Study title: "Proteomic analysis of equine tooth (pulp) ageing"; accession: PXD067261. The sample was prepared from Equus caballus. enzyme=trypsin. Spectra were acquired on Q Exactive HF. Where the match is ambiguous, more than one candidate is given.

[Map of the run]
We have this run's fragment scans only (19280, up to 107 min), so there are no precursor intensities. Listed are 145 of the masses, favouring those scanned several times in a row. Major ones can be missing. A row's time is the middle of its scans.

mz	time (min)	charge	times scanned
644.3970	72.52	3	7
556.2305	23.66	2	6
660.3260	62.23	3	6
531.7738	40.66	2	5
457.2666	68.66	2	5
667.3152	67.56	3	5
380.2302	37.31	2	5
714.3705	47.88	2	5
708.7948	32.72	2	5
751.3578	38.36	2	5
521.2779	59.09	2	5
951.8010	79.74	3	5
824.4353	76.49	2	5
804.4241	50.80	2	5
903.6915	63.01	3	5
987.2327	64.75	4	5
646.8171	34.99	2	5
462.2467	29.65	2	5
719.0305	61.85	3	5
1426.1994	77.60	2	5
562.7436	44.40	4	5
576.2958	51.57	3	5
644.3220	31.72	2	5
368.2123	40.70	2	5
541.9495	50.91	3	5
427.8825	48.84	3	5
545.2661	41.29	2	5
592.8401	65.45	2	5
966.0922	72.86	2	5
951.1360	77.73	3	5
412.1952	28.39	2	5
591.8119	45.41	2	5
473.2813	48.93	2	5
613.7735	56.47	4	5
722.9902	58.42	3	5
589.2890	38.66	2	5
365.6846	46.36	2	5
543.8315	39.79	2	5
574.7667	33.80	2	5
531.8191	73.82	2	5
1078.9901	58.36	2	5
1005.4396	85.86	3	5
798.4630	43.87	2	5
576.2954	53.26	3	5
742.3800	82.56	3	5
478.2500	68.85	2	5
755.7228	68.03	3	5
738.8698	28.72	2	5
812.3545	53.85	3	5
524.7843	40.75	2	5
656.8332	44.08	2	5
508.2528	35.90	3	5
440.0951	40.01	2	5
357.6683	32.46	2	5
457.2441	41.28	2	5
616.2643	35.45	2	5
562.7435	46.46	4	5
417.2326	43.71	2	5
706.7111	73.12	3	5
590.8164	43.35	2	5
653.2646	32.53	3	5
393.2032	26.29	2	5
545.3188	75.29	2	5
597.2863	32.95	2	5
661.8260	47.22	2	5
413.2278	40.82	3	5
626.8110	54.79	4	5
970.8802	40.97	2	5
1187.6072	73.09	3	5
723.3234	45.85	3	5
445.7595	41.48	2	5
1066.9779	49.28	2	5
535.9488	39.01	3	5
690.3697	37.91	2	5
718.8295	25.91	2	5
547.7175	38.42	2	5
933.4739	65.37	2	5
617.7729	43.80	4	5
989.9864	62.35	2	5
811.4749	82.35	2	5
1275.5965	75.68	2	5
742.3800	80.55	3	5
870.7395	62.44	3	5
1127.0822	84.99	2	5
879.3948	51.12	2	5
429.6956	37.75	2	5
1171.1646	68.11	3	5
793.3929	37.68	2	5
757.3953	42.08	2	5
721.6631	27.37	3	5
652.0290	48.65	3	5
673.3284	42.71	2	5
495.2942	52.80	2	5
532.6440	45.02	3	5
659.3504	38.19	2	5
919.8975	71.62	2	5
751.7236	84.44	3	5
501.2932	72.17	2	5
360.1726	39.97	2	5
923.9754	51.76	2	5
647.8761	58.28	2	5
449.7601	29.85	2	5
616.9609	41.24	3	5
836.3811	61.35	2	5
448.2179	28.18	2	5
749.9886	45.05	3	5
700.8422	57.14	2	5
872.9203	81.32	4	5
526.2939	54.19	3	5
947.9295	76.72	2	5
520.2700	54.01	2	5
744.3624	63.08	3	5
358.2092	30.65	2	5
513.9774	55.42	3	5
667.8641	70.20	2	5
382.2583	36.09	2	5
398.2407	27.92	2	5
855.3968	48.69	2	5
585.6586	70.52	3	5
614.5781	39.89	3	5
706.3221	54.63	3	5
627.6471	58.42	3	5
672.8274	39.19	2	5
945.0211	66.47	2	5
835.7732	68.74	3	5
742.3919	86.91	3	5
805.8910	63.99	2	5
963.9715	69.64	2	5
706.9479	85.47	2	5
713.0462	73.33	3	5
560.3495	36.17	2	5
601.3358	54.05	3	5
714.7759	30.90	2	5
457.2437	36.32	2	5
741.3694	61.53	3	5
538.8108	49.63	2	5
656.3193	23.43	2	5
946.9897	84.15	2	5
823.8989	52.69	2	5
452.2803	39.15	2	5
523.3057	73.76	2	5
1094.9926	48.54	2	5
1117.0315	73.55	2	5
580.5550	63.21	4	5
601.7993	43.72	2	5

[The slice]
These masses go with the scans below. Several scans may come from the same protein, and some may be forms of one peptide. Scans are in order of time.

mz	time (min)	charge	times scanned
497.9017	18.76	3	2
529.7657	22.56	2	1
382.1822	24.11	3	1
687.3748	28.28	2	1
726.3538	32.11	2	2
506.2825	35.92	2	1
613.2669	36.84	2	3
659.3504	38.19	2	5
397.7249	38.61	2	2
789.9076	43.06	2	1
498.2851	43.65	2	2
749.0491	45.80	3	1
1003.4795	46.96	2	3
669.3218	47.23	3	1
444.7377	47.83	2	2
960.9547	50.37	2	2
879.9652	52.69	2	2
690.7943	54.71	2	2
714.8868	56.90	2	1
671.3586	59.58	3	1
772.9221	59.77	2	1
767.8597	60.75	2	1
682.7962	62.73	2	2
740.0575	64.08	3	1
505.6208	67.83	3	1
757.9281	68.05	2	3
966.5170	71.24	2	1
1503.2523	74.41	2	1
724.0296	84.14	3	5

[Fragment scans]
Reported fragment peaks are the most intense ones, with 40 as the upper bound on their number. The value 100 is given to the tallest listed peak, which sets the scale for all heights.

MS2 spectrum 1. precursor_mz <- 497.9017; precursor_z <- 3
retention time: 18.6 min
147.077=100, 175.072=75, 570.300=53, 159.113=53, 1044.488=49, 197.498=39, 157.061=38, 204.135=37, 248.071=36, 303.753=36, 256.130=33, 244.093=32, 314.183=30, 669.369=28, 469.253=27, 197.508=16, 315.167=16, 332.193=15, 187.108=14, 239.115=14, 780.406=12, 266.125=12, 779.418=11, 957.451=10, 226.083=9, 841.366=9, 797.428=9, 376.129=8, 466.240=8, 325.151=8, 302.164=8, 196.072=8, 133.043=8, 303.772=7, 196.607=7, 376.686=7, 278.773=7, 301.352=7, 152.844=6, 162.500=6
Ion assignments: a2 147.08; b2 175.07; y5 570.30; y9 1044.49; b2-H2O 157.06; y2 204.14; int(SC(cam)) 248.07; b3-H2O 244.09; y3-H2O 314.18; y6 669.37; y4 469.25; y3-NH3 315.17; y3 332.19; y2-NH3 187.11; int(TH) 239.12; y7-NH3 780.41; int(HQ) 266.13; y7-H2O 779.42; y8 957.45; y7 797.43; int(SC(cam)Q) 376.13; int(QVTH) 466.24; imm(C(cam)) 133.04
Leading candidate: SSSSVSC(cam)QVTHQGK
Confidence: firm, 99%

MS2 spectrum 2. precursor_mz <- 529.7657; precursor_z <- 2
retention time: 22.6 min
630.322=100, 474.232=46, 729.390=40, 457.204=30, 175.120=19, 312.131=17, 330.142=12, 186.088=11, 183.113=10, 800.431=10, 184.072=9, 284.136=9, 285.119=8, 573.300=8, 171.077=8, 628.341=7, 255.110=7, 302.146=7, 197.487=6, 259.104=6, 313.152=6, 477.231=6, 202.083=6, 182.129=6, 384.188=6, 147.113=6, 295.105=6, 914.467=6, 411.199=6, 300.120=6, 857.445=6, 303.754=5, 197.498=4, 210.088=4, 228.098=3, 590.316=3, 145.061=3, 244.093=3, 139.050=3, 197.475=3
Ion assignments: y6 630.32; y4 474.23; y7 729.39; y4-NH3 457.20; y1 175.12; b5-H2O 312.13; b5 330.14; int(GGA) 186.09; y8 800.43; b3-H2O 184.07; y5 573.30; int(P(ox)G) 171.08; a5 302.15; b4 259.10; b3 202.08; y10 914.47; b6-H2O 411.20; int(P(ox)GE) 300.12; y9 857.45; b2 145.06
Leading candidate: GSGGAVGVP(ox)GER
Confidence: fair, 70%

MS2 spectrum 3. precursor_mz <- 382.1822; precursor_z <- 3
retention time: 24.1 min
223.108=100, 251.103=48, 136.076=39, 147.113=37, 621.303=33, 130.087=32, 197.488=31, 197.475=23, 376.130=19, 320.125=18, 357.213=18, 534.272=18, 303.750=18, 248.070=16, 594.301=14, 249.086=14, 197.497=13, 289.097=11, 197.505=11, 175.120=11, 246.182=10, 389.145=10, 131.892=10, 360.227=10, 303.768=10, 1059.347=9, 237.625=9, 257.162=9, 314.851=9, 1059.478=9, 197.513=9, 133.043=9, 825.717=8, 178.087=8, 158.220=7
Ion assignments: a2 223.11; b2 251.10; imm(Y) 136.08; y1 147.11; y5 621.30; y1-NH3 130.09; int(SC(cam)Q) 376.13; b3-H2O 320.13; y3-NH3 357.21; y4 534.27; int(SC(cam)) 248.07; int(C(cam)Q) 289.10; y2 246.18; imm(C(cam)) 133.04
Leading candidate: SYSSVSC(cam)QVK
Confidence: firm, 99%

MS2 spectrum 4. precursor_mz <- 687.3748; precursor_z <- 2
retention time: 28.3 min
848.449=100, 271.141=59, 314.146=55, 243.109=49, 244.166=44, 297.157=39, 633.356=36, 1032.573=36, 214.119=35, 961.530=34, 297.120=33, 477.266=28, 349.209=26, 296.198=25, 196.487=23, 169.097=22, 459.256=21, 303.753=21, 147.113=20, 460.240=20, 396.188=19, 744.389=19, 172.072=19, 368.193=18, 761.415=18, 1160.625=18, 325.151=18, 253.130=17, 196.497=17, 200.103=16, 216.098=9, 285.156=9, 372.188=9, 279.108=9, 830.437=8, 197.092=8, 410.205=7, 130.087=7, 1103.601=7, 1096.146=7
Ion assignments: y8 848.45; b3 271.14; int(NGAA) 314.15; int(NGA) 243.11; y6 633.36; y10 1032.57; b2 214.12; y9 961.53; y4 477.27; y3 349.21; y4-H2O 459.26; y1 147.11; y4-NH3 460.24; b5-NH3 396.19; y7-NH3 744.39; int(NG) 172.07; y7 761.42; y12 1160.63; b4-NH3 325.15; b3-H2O 253.13; int(GAA) 200.10; int(SQ) 216.10; int(QGV) 285.16; int(SQGV) 372.19; y8-H2O 830.44; b2-NH3 197.09; y1-NH3 130.09; y11 1103.60
Leading candidate: VNGAAISQGVQTTK
Confidence: firm, 99%

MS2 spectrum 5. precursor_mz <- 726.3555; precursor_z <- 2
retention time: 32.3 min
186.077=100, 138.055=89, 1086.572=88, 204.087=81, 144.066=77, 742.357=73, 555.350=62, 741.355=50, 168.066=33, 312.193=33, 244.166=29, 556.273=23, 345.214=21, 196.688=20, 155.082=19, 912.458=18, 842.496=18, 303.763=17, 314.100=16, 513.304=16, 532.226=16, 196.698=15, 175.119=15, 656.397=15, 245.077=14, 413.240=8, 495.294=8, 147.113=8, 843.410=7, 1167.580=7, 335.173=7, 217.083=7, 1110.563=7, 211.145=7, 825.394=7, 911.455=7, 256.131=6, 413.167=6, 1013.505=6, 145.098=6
Ion assignments: HexNAc-H2O oxonium 186.08; HexNAc fragment oxonium 138.06; Y0 1086.57; HexNAc oxonium 204.09; HexNAc fragment oxonium 144.07; b7 742.36; y5 555.35; HexNAc-2H2O oxonium 168.07; int(TPL) 312.19; y2 244.17; y3 345.21; y8 842.50; b3-H2O 314.10; b5 532.23; y6 656.40; b2 245.08; y8-NH3^2 413.24; y1 147.11; b8 843.41; a2 217.08; int(PL) 211.15; b8-H2O 825.39; b4-H2O 413.17
Leading candidate: DESVTPLTPK and O-linked sugar of composition HexNAc1Hex1 (+365.132 Da), position not fixed by the fragments
Confidence: good, 90%

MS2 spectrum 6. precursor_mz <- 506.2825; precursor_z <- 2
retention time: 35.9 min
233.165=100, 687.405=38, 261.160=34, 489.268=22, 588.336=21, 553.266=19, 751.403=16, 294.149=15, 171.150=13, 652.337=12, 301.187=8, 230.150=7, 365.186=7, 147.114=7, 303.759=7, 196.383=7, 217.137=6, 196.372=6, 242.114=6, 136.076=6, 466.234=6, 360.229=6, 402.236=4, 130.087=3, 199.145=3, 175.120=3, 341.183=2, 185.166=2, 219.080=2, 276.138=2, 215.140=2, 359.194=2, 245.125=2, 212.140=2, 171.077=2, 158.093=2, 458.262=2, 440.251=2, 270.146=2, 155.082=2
Ion assignments: a2 233.17; y7-CH4SO 687.41; b2 261.16; y5-CH4SO 489.27; y6-CH4SO 588.34; y5 553.27; y7 751.40; y2 294.15; int(VV-CO) 171.15; y6 652.34; y3-CH4SO 301.19; y2-CH4SO 230.15; y3 365.19; y1 147.11; y4 466.23; b3 360.23; y4-CH4SO 402.24; y1-NH3 130.09; int(VV) 199.15; int(AM(ox)) 219.08; y2-H2O 276.14; int(VSTA) 359.19
Leading candidate: FIVVSTAM(ox)K
Confidence: firm, 99%

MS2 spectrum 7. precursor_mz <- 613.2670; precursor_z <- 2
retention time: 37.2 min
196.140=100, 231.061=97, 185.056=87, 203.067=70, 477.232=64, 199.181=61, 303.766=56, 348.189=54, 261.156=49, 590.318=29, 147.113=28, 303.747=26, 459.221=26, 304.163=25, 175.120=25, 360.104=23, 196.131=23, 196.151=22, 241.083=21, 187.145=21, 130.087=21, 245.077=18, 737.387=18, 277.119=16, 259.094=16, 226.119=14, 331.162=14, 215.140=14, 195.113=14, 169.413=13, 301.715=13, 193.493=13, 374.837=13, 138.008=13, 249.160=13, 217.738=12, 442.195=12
Ion assignments: b2 231.06; a2 203.07; y4 477.23; y3 348.19; y2 261.16; y5 590.32; y1 147.11; y4-H2O 459.22; b3 360.10; int(EE-H2O) 241.08; y1-NH3 130.09; int(DE) 245.08; y6 737.39; int(EF) 277.12; int(EE) 259.09; y3-NH3 331.16
Leading candidate: DDEEFIESNK
Confidence: firm, 99%

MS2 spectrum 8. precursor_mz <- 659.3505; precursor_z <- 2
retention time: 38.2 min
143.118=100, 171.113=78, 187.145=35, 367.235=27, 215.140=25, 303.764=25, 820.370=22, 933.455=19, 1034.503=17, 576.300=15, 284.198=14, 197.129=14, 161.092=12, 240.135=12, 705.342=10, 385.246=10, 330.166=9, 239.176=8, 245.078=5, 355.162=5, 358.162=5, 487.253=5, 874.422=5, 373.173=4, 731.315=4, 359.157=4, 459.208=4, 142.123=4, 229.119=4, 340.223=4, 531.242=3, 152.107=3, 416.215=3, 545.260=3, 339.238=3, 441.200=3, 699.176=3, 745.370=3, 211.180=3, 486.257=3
Ion assignments: a2 143.12; b2 171.11; int(LT-CO) 187.15; b4-H2O 367.24; int(LT) 215.14; y8 820.37; y9 933.46; y10 1034.50; y6 576.30; b3 284.20; int(LT-H2O) 197.13; y2 161.09; y7 705.34; b4 385.25; int(TID) 330.17; int(DE) 245.08; int(IDE) 358.16; y4-H2O 373.17; int(GTEA) 359.16; int(TIDE) 459.21; int(ID) 229.12; int(EKGT) 416.22; int(IDEK) 486.26
Leading candidate: AVLTIDEKGTEAA
Confidence: firm, 99%

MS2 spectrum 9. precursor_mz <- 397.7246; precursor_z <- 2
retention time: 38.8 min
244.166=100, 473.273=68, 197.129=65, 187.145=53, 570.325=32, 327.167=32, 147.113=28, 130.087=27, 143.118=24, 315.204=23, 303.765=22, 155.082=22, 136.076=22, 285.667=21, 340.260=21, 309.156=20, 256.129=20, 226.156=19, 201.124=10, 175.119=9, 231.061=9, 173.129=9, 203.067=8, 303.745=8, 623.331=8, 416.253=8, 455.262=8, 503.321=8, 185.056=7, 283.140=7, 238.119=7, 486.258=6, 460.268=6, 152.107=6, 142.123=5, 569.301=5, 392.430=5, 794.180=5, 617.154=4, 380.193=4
Ion assignments: y2 244.17; y5 473.27; a2 197.13; y6 570.33; int(PGTA) 327.17; y1 147.11; y1-NH3 130.09; y3 315.20; int(PG) 155.08; y6^2 285.67; int(PGT) 256.13; y2-H2O 226.16; y4 416.25; y5-H2O 455.26; int(PGT-H2O) 238.12
Leading candidate: (pyro)-QIPGTAPK
Confidence: firm, 98%

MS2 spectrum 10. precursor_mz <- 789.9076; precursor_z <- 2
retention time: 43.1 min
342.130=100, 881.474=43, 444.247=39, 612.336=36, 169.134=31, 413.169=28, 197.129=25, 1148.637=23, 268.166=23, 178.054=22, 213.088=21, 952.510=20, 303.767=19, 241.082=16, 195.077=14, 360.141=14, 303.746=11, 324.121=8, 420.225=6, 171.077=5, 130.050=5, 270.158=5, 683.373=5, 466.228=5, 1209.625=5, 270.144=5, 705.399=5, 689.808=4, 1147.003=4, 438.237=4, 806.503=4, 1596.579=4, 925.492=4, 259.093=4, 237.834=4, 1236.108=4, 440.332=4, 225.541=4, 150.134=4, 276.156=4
Ion assignments: b3-H2O 342.13; y9 881.47; y4 444.25; y6 612.34; int(PV-CO) 169.13; b4-H2O 413.17; int(PV) 197.13; y12 1148.64; int(APV) 268.17; y10 952.51; b2-H2O 241.08; b3 360.14; b1 130.05; y7 683.37; int(PAPAE) 466.23; int(TAP) 270.14; int(PTAPA) 438.24; b2 259.09; y2 276.16
Leading candidate: (ac)-SETAPVAPTAPAPAEK
Confidence: firm, 99%

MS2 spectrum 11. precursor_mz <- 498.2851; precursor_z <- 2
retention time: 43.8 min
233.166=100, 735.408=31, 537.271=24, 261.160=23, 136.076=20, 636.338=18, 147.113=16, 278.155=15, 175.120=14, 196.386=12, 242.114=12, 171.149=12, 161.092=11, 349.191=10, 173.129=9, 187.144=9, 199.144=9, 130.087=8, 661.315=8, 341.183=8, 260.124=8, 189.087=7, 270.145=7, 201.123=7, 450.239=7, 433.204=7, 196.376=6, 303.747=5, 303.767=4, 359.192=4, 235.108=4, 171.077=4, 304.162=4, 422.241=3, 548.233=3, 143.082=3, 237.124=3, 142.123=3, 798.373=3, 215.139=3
Relative to scan 6, this peptide measures about 15.99 Da lighter. The peaks in common include scan 6's b2 and y1. Moved by the same mass: that scan's y2 to 278.16, y3 to 349.19, y4 to 450.24, y5 to 537.27, y6 to 636.34.
Ion assignments: a2 233.17; y7 735.41; y5 537.27; b2 261.16; y6 636.34; y1 147.11; y2 278.16; int(STA-H2O) 242.11; int(VV-CO) 171.15; y3 349.19; int(VV) 199.14; y1-NH3 130.09; int(STA) 260.12; y4 450.24; int(VSTA) 359.19
Leading candidate: FIVVSTAMK
Confidence: firm, 99%
Further peaks fit a co-eluting peptide: TSLQDFHLDEER (3+, m/z 497.24): y1 175.12; b2 189.09; y2 304.16; y3 433.20; y4 548.23; y5 661.32; y6 798.37

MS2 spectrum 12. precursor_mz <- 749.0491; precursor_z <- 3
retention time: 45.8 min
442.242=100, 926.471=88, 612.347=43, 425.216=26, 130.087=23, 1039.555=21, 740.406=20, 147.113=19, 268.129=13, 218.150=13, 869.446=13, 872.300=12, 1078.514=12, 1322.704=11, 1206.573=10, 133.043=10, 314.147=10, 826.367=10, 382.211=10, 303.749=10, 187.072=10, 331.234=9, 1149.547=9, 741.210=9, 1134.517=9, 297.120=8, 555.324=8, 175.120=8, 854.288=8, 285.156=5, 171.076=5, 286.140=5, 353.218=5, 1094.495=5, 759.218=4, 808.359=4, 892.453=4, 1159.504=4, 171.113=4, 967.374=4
Ion assignments: y4 442.24; y9 926.47; y6 612.35; y4-NH3 425.22; y10 1039.56; y7 740.41; int(GPP(ox)) 268.13; y8 869.45; y13 1322.70; b14 1206.57; b4 314.15; b10 826.37; int(GE) 187.07; b4-NH3 297.12; y5 555.32; y1 175.12; int(P(ox)G) 171.08; b10-H2O 808.36; int(GL) 171.11
Leading candidate: GAQGPP(ox)GSTGPP(ox)GLIGEQGIP(ox)GPR
Confidence: speculative, 35%

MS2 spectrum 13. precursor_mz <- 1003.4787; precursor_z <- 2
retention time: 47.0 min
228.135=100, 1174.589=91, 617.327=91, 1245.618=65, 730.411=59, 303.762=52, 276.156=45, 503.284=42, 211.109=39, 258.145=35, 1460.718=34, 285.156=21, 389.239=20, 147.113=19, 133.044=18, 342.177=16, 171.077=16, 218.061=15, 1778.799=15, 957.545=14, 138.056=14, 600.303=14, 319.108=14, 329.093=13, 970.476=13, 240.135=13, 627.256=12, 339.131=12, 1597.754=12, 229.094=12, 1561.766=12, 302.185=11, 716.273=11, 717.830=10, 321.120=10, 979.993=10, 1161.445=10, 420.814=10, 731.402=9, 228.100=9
Ion assignments: b2 228.14; y10 1174.59; y5 617.33; y11 1245.62; y6 730.41; y2 276.16; y4 503.28; b2-NH3 211.11; y2-H2O 258.15; y13 1460.72; b3 285.16; y3 389.24; y1 147.11; imm(C(cam)) 133.04; int(LNN) 342.18; int(GC(cam)) 218.06; y8 957.55; y5-NH3 600.30; int(GC(cam)T) 319.11; int(NN) 229.09; y14 1561.77
Leading candidate: VQGC(cam)TSQAGC(cam)NLLNNIEK
Confidence: firm, 99%

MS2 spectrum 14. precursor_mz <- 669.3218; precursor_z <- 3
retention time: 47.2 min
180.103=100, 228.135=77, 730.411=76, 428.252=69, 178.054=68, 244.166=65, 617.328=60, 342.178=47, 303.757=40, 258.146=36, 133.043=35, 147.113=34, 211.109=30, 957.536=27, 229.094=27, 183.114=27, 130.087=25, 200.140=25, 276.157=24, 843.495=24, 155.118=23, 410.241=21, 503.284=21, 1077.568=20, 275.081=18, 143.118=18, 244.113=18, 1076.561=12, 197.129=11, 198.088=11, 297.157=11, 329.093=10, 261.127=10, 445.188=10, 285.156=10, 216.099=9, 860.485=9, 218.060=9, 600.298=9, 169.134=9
Same neutral mass as scan 13, at another charge and at about the same time. Shared peaks include scan 13's b2, b3, y1, y2, y4, y5, y6 and y8.
Ion assignments: b2 228.14; y6 730.41; y5 617.33; int(LNN) 342.18; y2-H2O 258.15; imm(C(cam)) 133.04; y1 147.11; b2-NH3 211.11; y8 957.54; int(NN) 229.09; y1-NH3 130.09; a2 200.14; y2 276.16; y7 843.50; y4 503.28; int(C(cam)N) 275.08; int(SQ-H2O) 198.09; b4 445.19; b3 285.16; int(SQ) 216.10; int(GC(cam)) 218.06; y5-NH3 600.30
Leading candidate: VQGC(cam)TSQAGC(cam)NLLNNIEK
Confidence: firm, 99%

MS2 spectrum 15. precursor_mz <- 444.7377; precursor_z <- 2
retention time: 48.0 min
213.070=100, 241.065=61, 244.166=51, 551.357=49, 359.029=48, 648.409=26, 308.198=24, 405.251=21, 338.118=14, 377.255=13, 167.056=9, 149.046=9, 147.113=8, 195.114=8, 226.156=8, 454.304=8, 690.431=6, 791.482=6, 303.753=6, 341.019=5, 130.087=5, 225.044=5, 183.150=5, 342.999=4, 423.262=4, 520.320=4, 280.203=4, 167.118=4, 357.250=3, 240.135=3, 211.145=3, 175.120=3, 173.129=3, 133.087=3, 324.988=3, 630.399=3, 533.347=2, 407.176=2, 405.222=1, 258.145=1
Ion assignments: a2 213.07; b2 241.07; y2 244.17; y5 551.36; y6 648.41; int(PPI) 308.20; int(PPPI) 405.25; b3 338.12; y1 147.11; int(PP) 195.11; y2-H2O 226.16; y4 454.30; y1-NH3 130.09; int(PI-CO) 183.15; int(PP-CO) 167.12; y3 357.25; int(PI) 211.15
Leading candidate: C(pyrocam)PPPPIPK
Confidence: fair, 75%

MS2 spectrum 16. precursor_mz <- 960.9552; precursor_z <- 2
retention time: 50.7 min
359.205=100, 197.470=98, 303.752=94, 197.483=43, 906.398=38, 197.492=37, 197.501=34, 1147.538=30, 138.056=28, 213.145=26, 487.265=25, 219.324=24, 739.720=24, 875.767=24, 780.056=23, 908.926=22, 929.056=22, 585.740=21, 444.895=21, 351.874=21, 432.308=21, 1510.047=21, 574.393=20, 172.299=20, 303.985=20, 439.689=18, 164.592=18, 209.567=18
Ion assignments: y3 359.21; y8 906.40; y10 1147.54; y4 487.27
Leading candidate: GGGLSSSLDLQGC(cam)MAQPSR
Confidence: tentative, 55%

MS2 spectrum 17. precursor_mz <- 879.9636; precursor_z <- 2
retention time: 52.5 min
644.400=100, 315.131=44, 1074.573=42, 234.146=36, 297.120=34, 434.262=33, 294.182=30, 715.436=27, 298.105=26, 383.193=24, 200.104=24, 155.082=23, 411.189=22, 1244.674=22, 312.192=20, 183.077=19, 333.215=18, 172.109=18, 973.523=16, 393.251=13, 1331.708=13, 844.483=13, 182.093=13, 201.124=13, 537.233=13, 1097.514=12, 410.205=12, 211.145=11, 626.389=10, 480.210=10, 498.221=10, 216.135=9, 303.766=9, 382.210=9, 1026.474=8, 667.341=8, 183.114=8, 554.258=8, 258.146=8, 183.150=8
Ion assignments: y6 644.40; b3 315.13; y10 1074.57; y2 234.15; b3-H2O 297.12; y4 434.26; int(PLT-H2O) 294.18; y7 715.44; b3-NH3 298.11; b2 200.10; b4-NH3 411.19; y12 1244.67; int(PLT) 312.19; b2-NH3 183.08; y3 333.22; a2 172.11; y9 973.52; y13 1331.71; y8 844.48; b2-H2O 182.09; int(LS) 201.12; b11-H2O 1097.51; b4-H2O 410.21; int(PL) 211.15; y6-H2O 626.39; b5-NH3 498.22; y2-H2O 216.14; b10-H2O 1026.47; b7-H2O 667.34; int(LS-H2O) 183.11; b6-H2O 554.26; int(LSG) 258.15; int(PL-CO) 183.15
Leading candidate: QADLSGITEEAPLTVSK
Confidence: firm, 99%

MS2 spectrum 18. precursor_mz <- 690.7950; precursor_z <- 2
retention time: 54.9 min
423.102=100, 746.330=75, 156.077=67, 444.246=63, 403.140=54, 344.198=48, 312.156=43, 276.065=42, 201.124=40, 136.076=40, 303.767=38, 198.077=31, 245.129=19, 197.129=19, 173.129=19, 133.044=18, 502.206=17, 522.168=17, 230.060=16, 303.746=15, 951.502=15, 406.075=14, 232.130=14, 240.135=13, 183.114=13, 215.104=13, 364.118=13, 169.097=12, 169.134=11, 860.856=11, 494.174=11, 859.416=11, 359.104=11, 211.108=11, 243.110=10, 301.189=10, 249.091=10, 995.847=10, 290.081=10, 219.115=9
Ion assignments: b3 423.10; y6 746.33; y1 156.08; y3 403.14; int(PFV) 344.20; b2 276.07; int(PF) 245.13; a1 133.04; y4 502.21; b4 522.17; a4 494.17; y7 859.42; b3-CH4SO 359.10; y2 243.11
Leading candidate: C(cam)DM(ox)VLPFVC(cam)SH
Confidence: firm, 99%

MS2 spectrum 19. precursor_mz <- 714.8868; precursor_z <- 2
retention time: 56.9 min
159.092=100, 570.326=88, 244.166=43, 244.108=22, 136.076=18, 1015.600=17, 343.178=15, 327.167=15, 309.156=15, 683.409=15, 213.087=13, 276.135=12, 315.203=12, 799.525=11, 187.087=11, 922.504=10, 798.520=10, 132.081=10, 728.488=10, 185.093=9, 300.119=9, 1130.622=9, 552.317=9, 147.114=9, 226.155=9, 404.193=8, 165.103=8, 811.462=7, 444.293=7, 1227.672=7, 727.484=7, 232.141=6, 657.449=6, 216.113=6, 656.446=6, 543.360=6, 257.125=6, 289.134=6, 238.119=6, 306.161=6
Against scan 9, the neutral mass is about 634.32 Da heavier. The peaks in common include that scan's y1, y2, y3 and y6.
Ion assignments: imm(W) 159.09; y6 570.33; y2 244.17; int(GW) 244.11; b3 343.18; int(PGTA) 327.17; y7 683.41; int(FQ) 276.14; y3 315.20; y9-NH3 922.50; y6-H2O 552.32; y1 147.11; y2-H2O 226.16; int(FQQ) 404.19; y8 811.46; int(GW-CO) 216.11; int(QQ) 257.13
Leading candidate: VGWFQQIPGTAPK
Confidence: firm, 99%
Further peaks fit a co-eluting peptide: ISPDSEAALVLVGR (2+, m/z 713.90): y2 232.14; y4 444.29; y5 543.36; y6 656.45; y7 727.48; y8 798.52

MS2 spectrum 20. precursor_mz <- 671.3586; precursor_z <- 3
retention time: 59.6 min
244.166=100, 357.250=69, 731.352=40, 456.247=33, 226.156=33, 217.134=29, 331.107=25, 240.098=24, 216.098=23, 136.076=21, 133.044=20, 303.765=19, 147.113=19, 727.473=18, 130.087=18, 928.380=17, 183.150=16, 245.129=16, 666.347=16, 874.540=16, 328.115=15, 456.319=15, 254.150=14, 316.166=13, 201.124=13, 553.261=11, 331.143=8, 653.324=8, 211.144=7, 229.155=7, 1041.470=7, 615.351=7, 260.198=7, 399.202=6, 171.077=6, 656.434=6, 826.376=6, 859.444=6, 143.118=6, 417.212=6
Ion assignments: y3 357.25; b2 216.10; imm(C(cam)) 133.04; y1 147.11; y7 727.47; y1-NH3 130.09; b8 928.38; int(PKPDDL) 666.35; y8 874.54; int(PDD) 328.12; y4 456.32; int(PFA) 316.17; int(PKPDD) 553.26; b9 1041.47; int(PFATVV) 615.35; y2 260.20; y6 656.43; int(PFAT) 417.21
Leading candidate: NTC(cam)PKPDDLPFATVVPLK
Confidence: firm, 99%

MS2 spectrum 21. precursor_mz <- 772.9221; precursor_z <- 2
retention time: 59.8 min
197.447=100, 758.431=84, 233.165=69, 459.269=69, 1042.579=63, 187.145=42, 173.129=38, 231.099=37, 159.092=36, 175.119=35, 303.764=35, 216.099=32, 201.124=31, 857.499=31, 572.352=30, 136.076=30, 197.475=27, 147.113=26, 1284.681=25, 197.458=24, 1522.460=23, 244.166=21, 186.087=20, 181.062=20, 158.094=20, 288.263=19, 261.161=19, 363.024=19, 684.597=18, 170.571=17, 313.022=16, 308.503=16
Ion assignments: y7 758.43; a2 233.17; y5 459.27; y10 1042.58; imm(W) 159.09; y1 175.12; y8 857.50; y6 572.35; y12 1284.68; int(QG) 186.09; y1-NH3 158.09; b2 261.16
Leading candidate: FLNQGQVWIGGAVR
Confidence: firm, 99%

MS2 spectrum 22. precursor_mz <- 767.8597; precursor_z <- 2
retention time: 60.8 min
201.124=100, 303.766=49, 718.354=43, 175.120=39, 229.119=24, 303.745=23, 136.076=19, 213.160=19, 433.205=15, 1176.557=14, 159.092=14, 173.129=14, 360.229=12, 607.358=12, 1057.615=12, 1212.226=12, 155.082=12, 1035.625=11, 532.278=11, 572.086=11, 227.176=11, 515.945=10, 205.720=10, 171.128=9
Ion assignments: a2 201.12; y5 718.35; y1 175.12; b2 229.12; y3 433.21; y9 1176.56; imm(W) 159.09; y4 532.28
Leading candidate: DIEDETLWVEER as its M+1 isotope
Confidence: firm, 99%

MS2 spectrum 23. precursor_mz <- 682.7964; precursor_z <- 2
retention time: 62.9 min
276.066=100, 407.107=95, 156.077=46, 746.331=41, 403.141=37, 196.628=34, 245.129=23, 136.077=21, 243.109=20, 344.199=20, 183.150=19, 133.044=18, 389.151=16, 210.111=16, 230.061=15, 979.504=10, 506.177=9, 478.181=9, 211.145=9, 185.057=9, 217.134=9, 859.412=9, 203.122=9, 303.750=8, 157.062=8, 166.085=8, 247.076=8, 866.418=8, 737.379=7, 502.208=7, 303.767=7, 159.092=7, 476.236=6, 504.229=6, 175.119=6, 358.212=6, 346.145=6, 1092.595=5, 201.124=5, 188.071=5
Compared with scan 18, the neutral mass is about 16.00 Da lighter. Recurring here: that scan's b2, y1, y2, y3, y4, y6 and y7. Moved by the same mass: scan 18's b3 to 407.11, b4 to 506.18.
Ion assignments: b2 276.07; b3 407.11; y1 156.08; y6 746.33; y3 403.14; int(PF) 245.13; y2 243.11; int(MVL) 344.20; int(LP-CO) 183.15; a1 133.04; b4 506.18; a4 478.18; int(LP) 211.15; int(PF-CO) 217.13; y7 859.41; int(DM) 247.08; y4 502.21; int(PFVC(cam)) 504.23; int(LPF) 358.21; int(DMV) 346.15
Leading candidate: C(cam)DMVLPFVC(cam)SH
Confidence: firm, 99%

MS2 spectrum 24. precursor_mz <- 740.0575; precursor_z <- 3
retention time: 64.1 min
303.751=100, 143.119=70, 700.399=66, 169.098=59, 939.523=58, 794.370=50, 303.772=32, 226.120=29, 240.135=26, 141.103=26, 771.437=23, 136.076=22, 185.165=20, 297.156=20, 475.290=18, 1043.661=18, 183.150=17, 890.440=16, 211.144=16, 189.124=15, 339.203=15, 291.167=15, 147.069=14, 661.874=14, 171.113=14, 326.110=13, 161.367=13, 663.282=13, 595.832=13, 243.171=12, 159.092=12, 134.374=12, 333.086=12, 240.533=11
Ion assignments: y7 700.40; y10 939.52; b8 794.37; int(PAA) 240.14; y8 771.44; int(APQ) 297.16; y5 475.29; int(PLQ) 339.20; y3 291.17
Leading candidate: GPDPQEGLPLQFPAAPQALGSK
Confidence: good, 90%

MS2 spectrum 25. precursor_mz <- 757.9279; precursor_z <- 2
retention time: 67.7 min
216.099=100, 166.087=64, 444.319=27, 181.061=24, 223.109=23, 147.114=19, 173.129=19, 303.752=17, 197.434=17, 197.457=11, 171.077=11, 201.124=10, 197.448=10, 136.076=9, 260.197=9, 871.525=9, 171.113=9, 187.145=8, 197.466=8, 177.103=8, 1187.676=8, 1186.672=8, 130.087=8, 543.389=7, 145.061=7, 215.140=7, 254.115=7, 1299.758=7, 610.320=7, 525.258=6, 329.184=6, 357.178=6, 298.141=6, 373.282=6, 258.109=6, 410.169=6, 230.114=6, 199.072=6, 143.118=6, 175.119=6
Ion assignments: b2 216.10; y4 444.32; y1 147.11; y2 260.20; y8 871.53; y11 13C 1187.68; y11 1186.67; y1-NH3 130.09; y5 543.39; y12 1299.76; b3 329.18; int(QLD) 357.18; y3 373.28; b2-NH3 199.07
Leading candidate: SQLDSLAQEVALLK
Confidence: firm, 99%

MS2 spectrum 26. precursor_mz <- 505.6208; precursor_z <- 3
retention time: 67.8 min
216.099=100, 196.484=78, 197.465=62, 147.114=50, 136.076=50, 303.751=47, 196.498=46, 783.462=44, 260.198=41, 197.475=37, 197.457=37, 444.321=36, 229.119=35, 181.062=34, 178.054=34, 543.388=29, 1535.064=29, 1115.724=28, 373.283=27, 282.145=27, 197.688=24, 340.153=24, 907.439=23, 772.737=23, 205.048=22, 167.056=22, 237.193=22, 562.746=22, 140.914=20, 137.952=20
The same neutral mass as scan 25, in a different charge state and at about the same time. The peaks in common include scan 25's b2, y1, y2, y3, y4 and y5.
Ion assignments: b2 216.10; y1 147.11; y7-NH3 783.46; y2 260.20; y4 444.32; y5 543.39; y3 373.28
Leading candidate: SQLDSLAQEVALLK
Confidence: good, 90%

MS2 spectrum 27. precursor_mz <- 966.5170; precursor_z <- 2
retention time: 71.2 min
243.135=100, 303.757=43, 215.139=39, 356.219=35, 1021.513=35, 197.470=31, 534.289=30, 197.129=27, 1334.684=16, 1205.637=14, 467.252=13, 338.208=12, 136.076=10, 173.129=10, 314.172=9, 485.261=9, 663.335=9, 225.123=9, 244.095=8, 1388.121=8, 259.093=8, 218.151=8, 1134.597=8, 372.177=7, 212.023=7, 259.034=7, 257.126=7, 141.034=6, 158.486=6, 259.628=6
Ion assignments: b2 243.14; a2 215.14; b3 356.22; y11 1021.51; y6 534.29; y14 1334.68; y13 1205.64; b4-H2O 467.25; b3-H2O 338.21; int(LEA) 314.17; b4 485.26; y7 663.34; b2-H2O 225.12; y2 218.15; y12 1134.60; int(ELE) 372.18
Leading candidate: ELLELEALSTAVESTGAAK
Confidence: firm, 99%

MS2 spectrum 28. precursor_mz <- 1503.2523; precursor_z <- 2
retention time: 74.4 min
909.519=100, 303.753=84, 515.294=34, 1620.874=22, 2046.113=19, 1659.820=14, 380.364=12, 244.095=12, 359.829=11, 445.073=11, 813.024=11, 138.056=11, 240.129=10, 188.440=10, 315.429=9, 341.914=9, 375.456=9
Ion assignments: y9 909.52; y5 515.29; y15 1620.87; y19 2046.11; b2 244.10
Leading candidate: NEDLC(cam)NNVPNTLPLWDSLPPTVPGSVR as its M+1 isotope
Confidence: tentative, 60%

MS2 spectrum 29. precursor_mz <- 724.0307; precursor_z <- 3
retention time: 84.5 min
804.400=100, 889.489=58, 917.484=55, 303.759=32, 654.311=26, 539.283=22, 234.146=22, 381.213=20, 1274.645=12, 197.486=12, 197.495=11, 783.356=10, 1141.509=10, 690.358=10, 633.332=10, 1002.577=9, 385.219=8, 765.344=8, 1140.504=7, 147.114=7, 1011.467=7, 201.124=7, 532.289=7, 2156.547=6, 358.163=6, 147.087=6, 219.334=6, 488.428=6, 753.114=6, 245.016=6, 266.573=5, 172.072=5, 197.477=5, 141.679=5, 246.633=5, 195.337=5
Ion assignments: b7 804.40; a8 889.49; b8 917.48; y6 654.31; y5 539.28; y2 234.15; y3 381.21; b11 1274.65; y7 783.36; b6 690.36; b5 633.33; b3 385.22; y7-H2O 765.34; y10 1140.50; y1 147.11; y9 1011.47; b4 532.29; int(IED) 358.16; int(GN) 172.07
Leading candidate: RLDFTGNLIEDIEDGTFSK
Confidence: firm, 99%

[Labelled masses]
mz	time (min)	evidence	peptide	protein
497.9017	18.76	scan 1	SSSSVSC(cam)QVTHQGK	IGL
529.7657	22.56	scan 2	GSGGAVGVP(ox)GER (uncertain)	COL6A3, if the peptide is right
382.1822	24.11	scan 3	SYSSVSC(cam)QVK	a variant or close relative of IGL
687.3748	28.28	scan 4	VNGAAISQGVQTTK	IGL
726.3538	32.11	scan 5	DESVTPLTPK, carrying O-linked sugar of composition HexNAc1Hex1 (+365.132 Da) at an undetermined site	OGN
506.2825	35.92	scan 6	FIVVSTAM(ox)K	Uncharacterized protein (A0A3Q2H313)
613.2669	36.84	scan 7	DDEEFIESNK	Ceruloplasmin (F6PQ46)
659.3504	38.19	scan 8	AVLTIDEKGTEAA	Alpha-1-antiproteinase 2 (P38029)
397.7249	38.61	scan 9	(pyro)-QIPGTAPK	IGL
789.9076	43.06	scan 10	(ac)-SETAPVAPTAPAPAEK	a variant or close relative of H1-4
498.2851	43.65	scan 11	FIVVSTAMK	Uncharacterized protein (A0A3Q2H313)
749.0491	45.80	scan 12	GAQGPP(ox)GSTGPP(ox)GLIGEQGIP(ox)GPR (only a guess)	COL6A3, if the peptide is right
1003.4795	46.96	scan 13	VQGC(cam)TSQAGC(cam)NLLNNIEK	a variant or close relative of UPAR/Ly6 domain-containing protein (F7C456)
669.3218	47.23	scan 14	VQGC(cam)TSQAGC(cam)NLLNNIEK	a variant or close relative of UPAR/Ly6 domain-containing protein (F7C456)
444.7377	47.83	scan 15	C(pyrocam)PPPPIPK (uncertain)	APOH, if the peptide is right
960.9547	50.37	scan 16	GGGLSSSLDLQGC(cam)MAQPSR (uncertain)	UPAR/Ly6 domain-containing protein (A0A9L0RSV4), if the peptide is right
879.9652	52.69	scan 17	QADLSGITEEAPLTVSK	a variant or close relative of Alpha-1-antiproteinase 2 (P38029)
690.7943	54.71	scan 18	C(cam)DM(ox)VLPFVC(cam)SH	Uncharacterized protein (A0A3Q2H313)
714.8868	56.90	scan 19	VGWFQQIPGTAPK	a variant or close relative of IGL
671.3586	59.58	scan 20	NTC(cam)PKPDDLPFATVVPLK	APOH
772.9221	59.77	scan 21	FLNQGQVWIGGAVR	Uncharacterized protein (A0A3Q2H313)
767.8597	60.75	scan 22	DIEDETLWVEER as its M+1 isotope	SPTB
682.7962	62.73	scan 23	C(cam)DMVLPFVC(cam)SH	Uncharacterized protein (A0A3Q2H313)
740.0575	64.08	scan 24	GPDPQEGLPLQFPAAPQALGSK	MVP
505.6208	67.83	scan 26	SQLDSLAQEVALLK	CLEC3B
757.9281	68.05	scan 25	SQLDSLAQEVALLK	CLEC3B
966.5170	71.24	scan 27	ELLELEALSTAVESTGAAK	MVP
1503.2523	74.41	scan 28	NEDLC(cam)NNVPNTLPLWDSLPPTVPGSVR as its M+1 isotope (uncertain)	a variant or close relative of UPAR/Ly6 domain-containing protein (F7C456), if the peptide is right
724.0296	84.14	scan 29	RLDFTGNLIEDIEDGTFSK	OGN

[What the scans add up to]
- Scans 1, 3, 4, 9 and 19: 5 peptides of Immmunoglobulin lambda light chain variable region (IGL, A0A0A1E6L5) or of its close relatives.
- Scans 5 and 29: 2 peptides of Mimecan (OGN, F6PVJ6). These scans cover residues 94-103 and 165-183 of its 316 residues.
- Scans 6, 11, 18, 21 and 23: 3 peptides of Uncharacterized protein (LOC100630020, A0A3Q2H313). These scans cover residues 112-120, 154-167 and 215-225 of its 225 residues.
- Scans 8 and 17: 2 peptides of Alpha-1-antiproteinase 2 (P38029) or of its close relatives.
- Scans 24 and 27: 2 peptides of Major vault protein (MVP, F6Q698). These scans cover residues 727-745 and 887-908 of its 912 residues.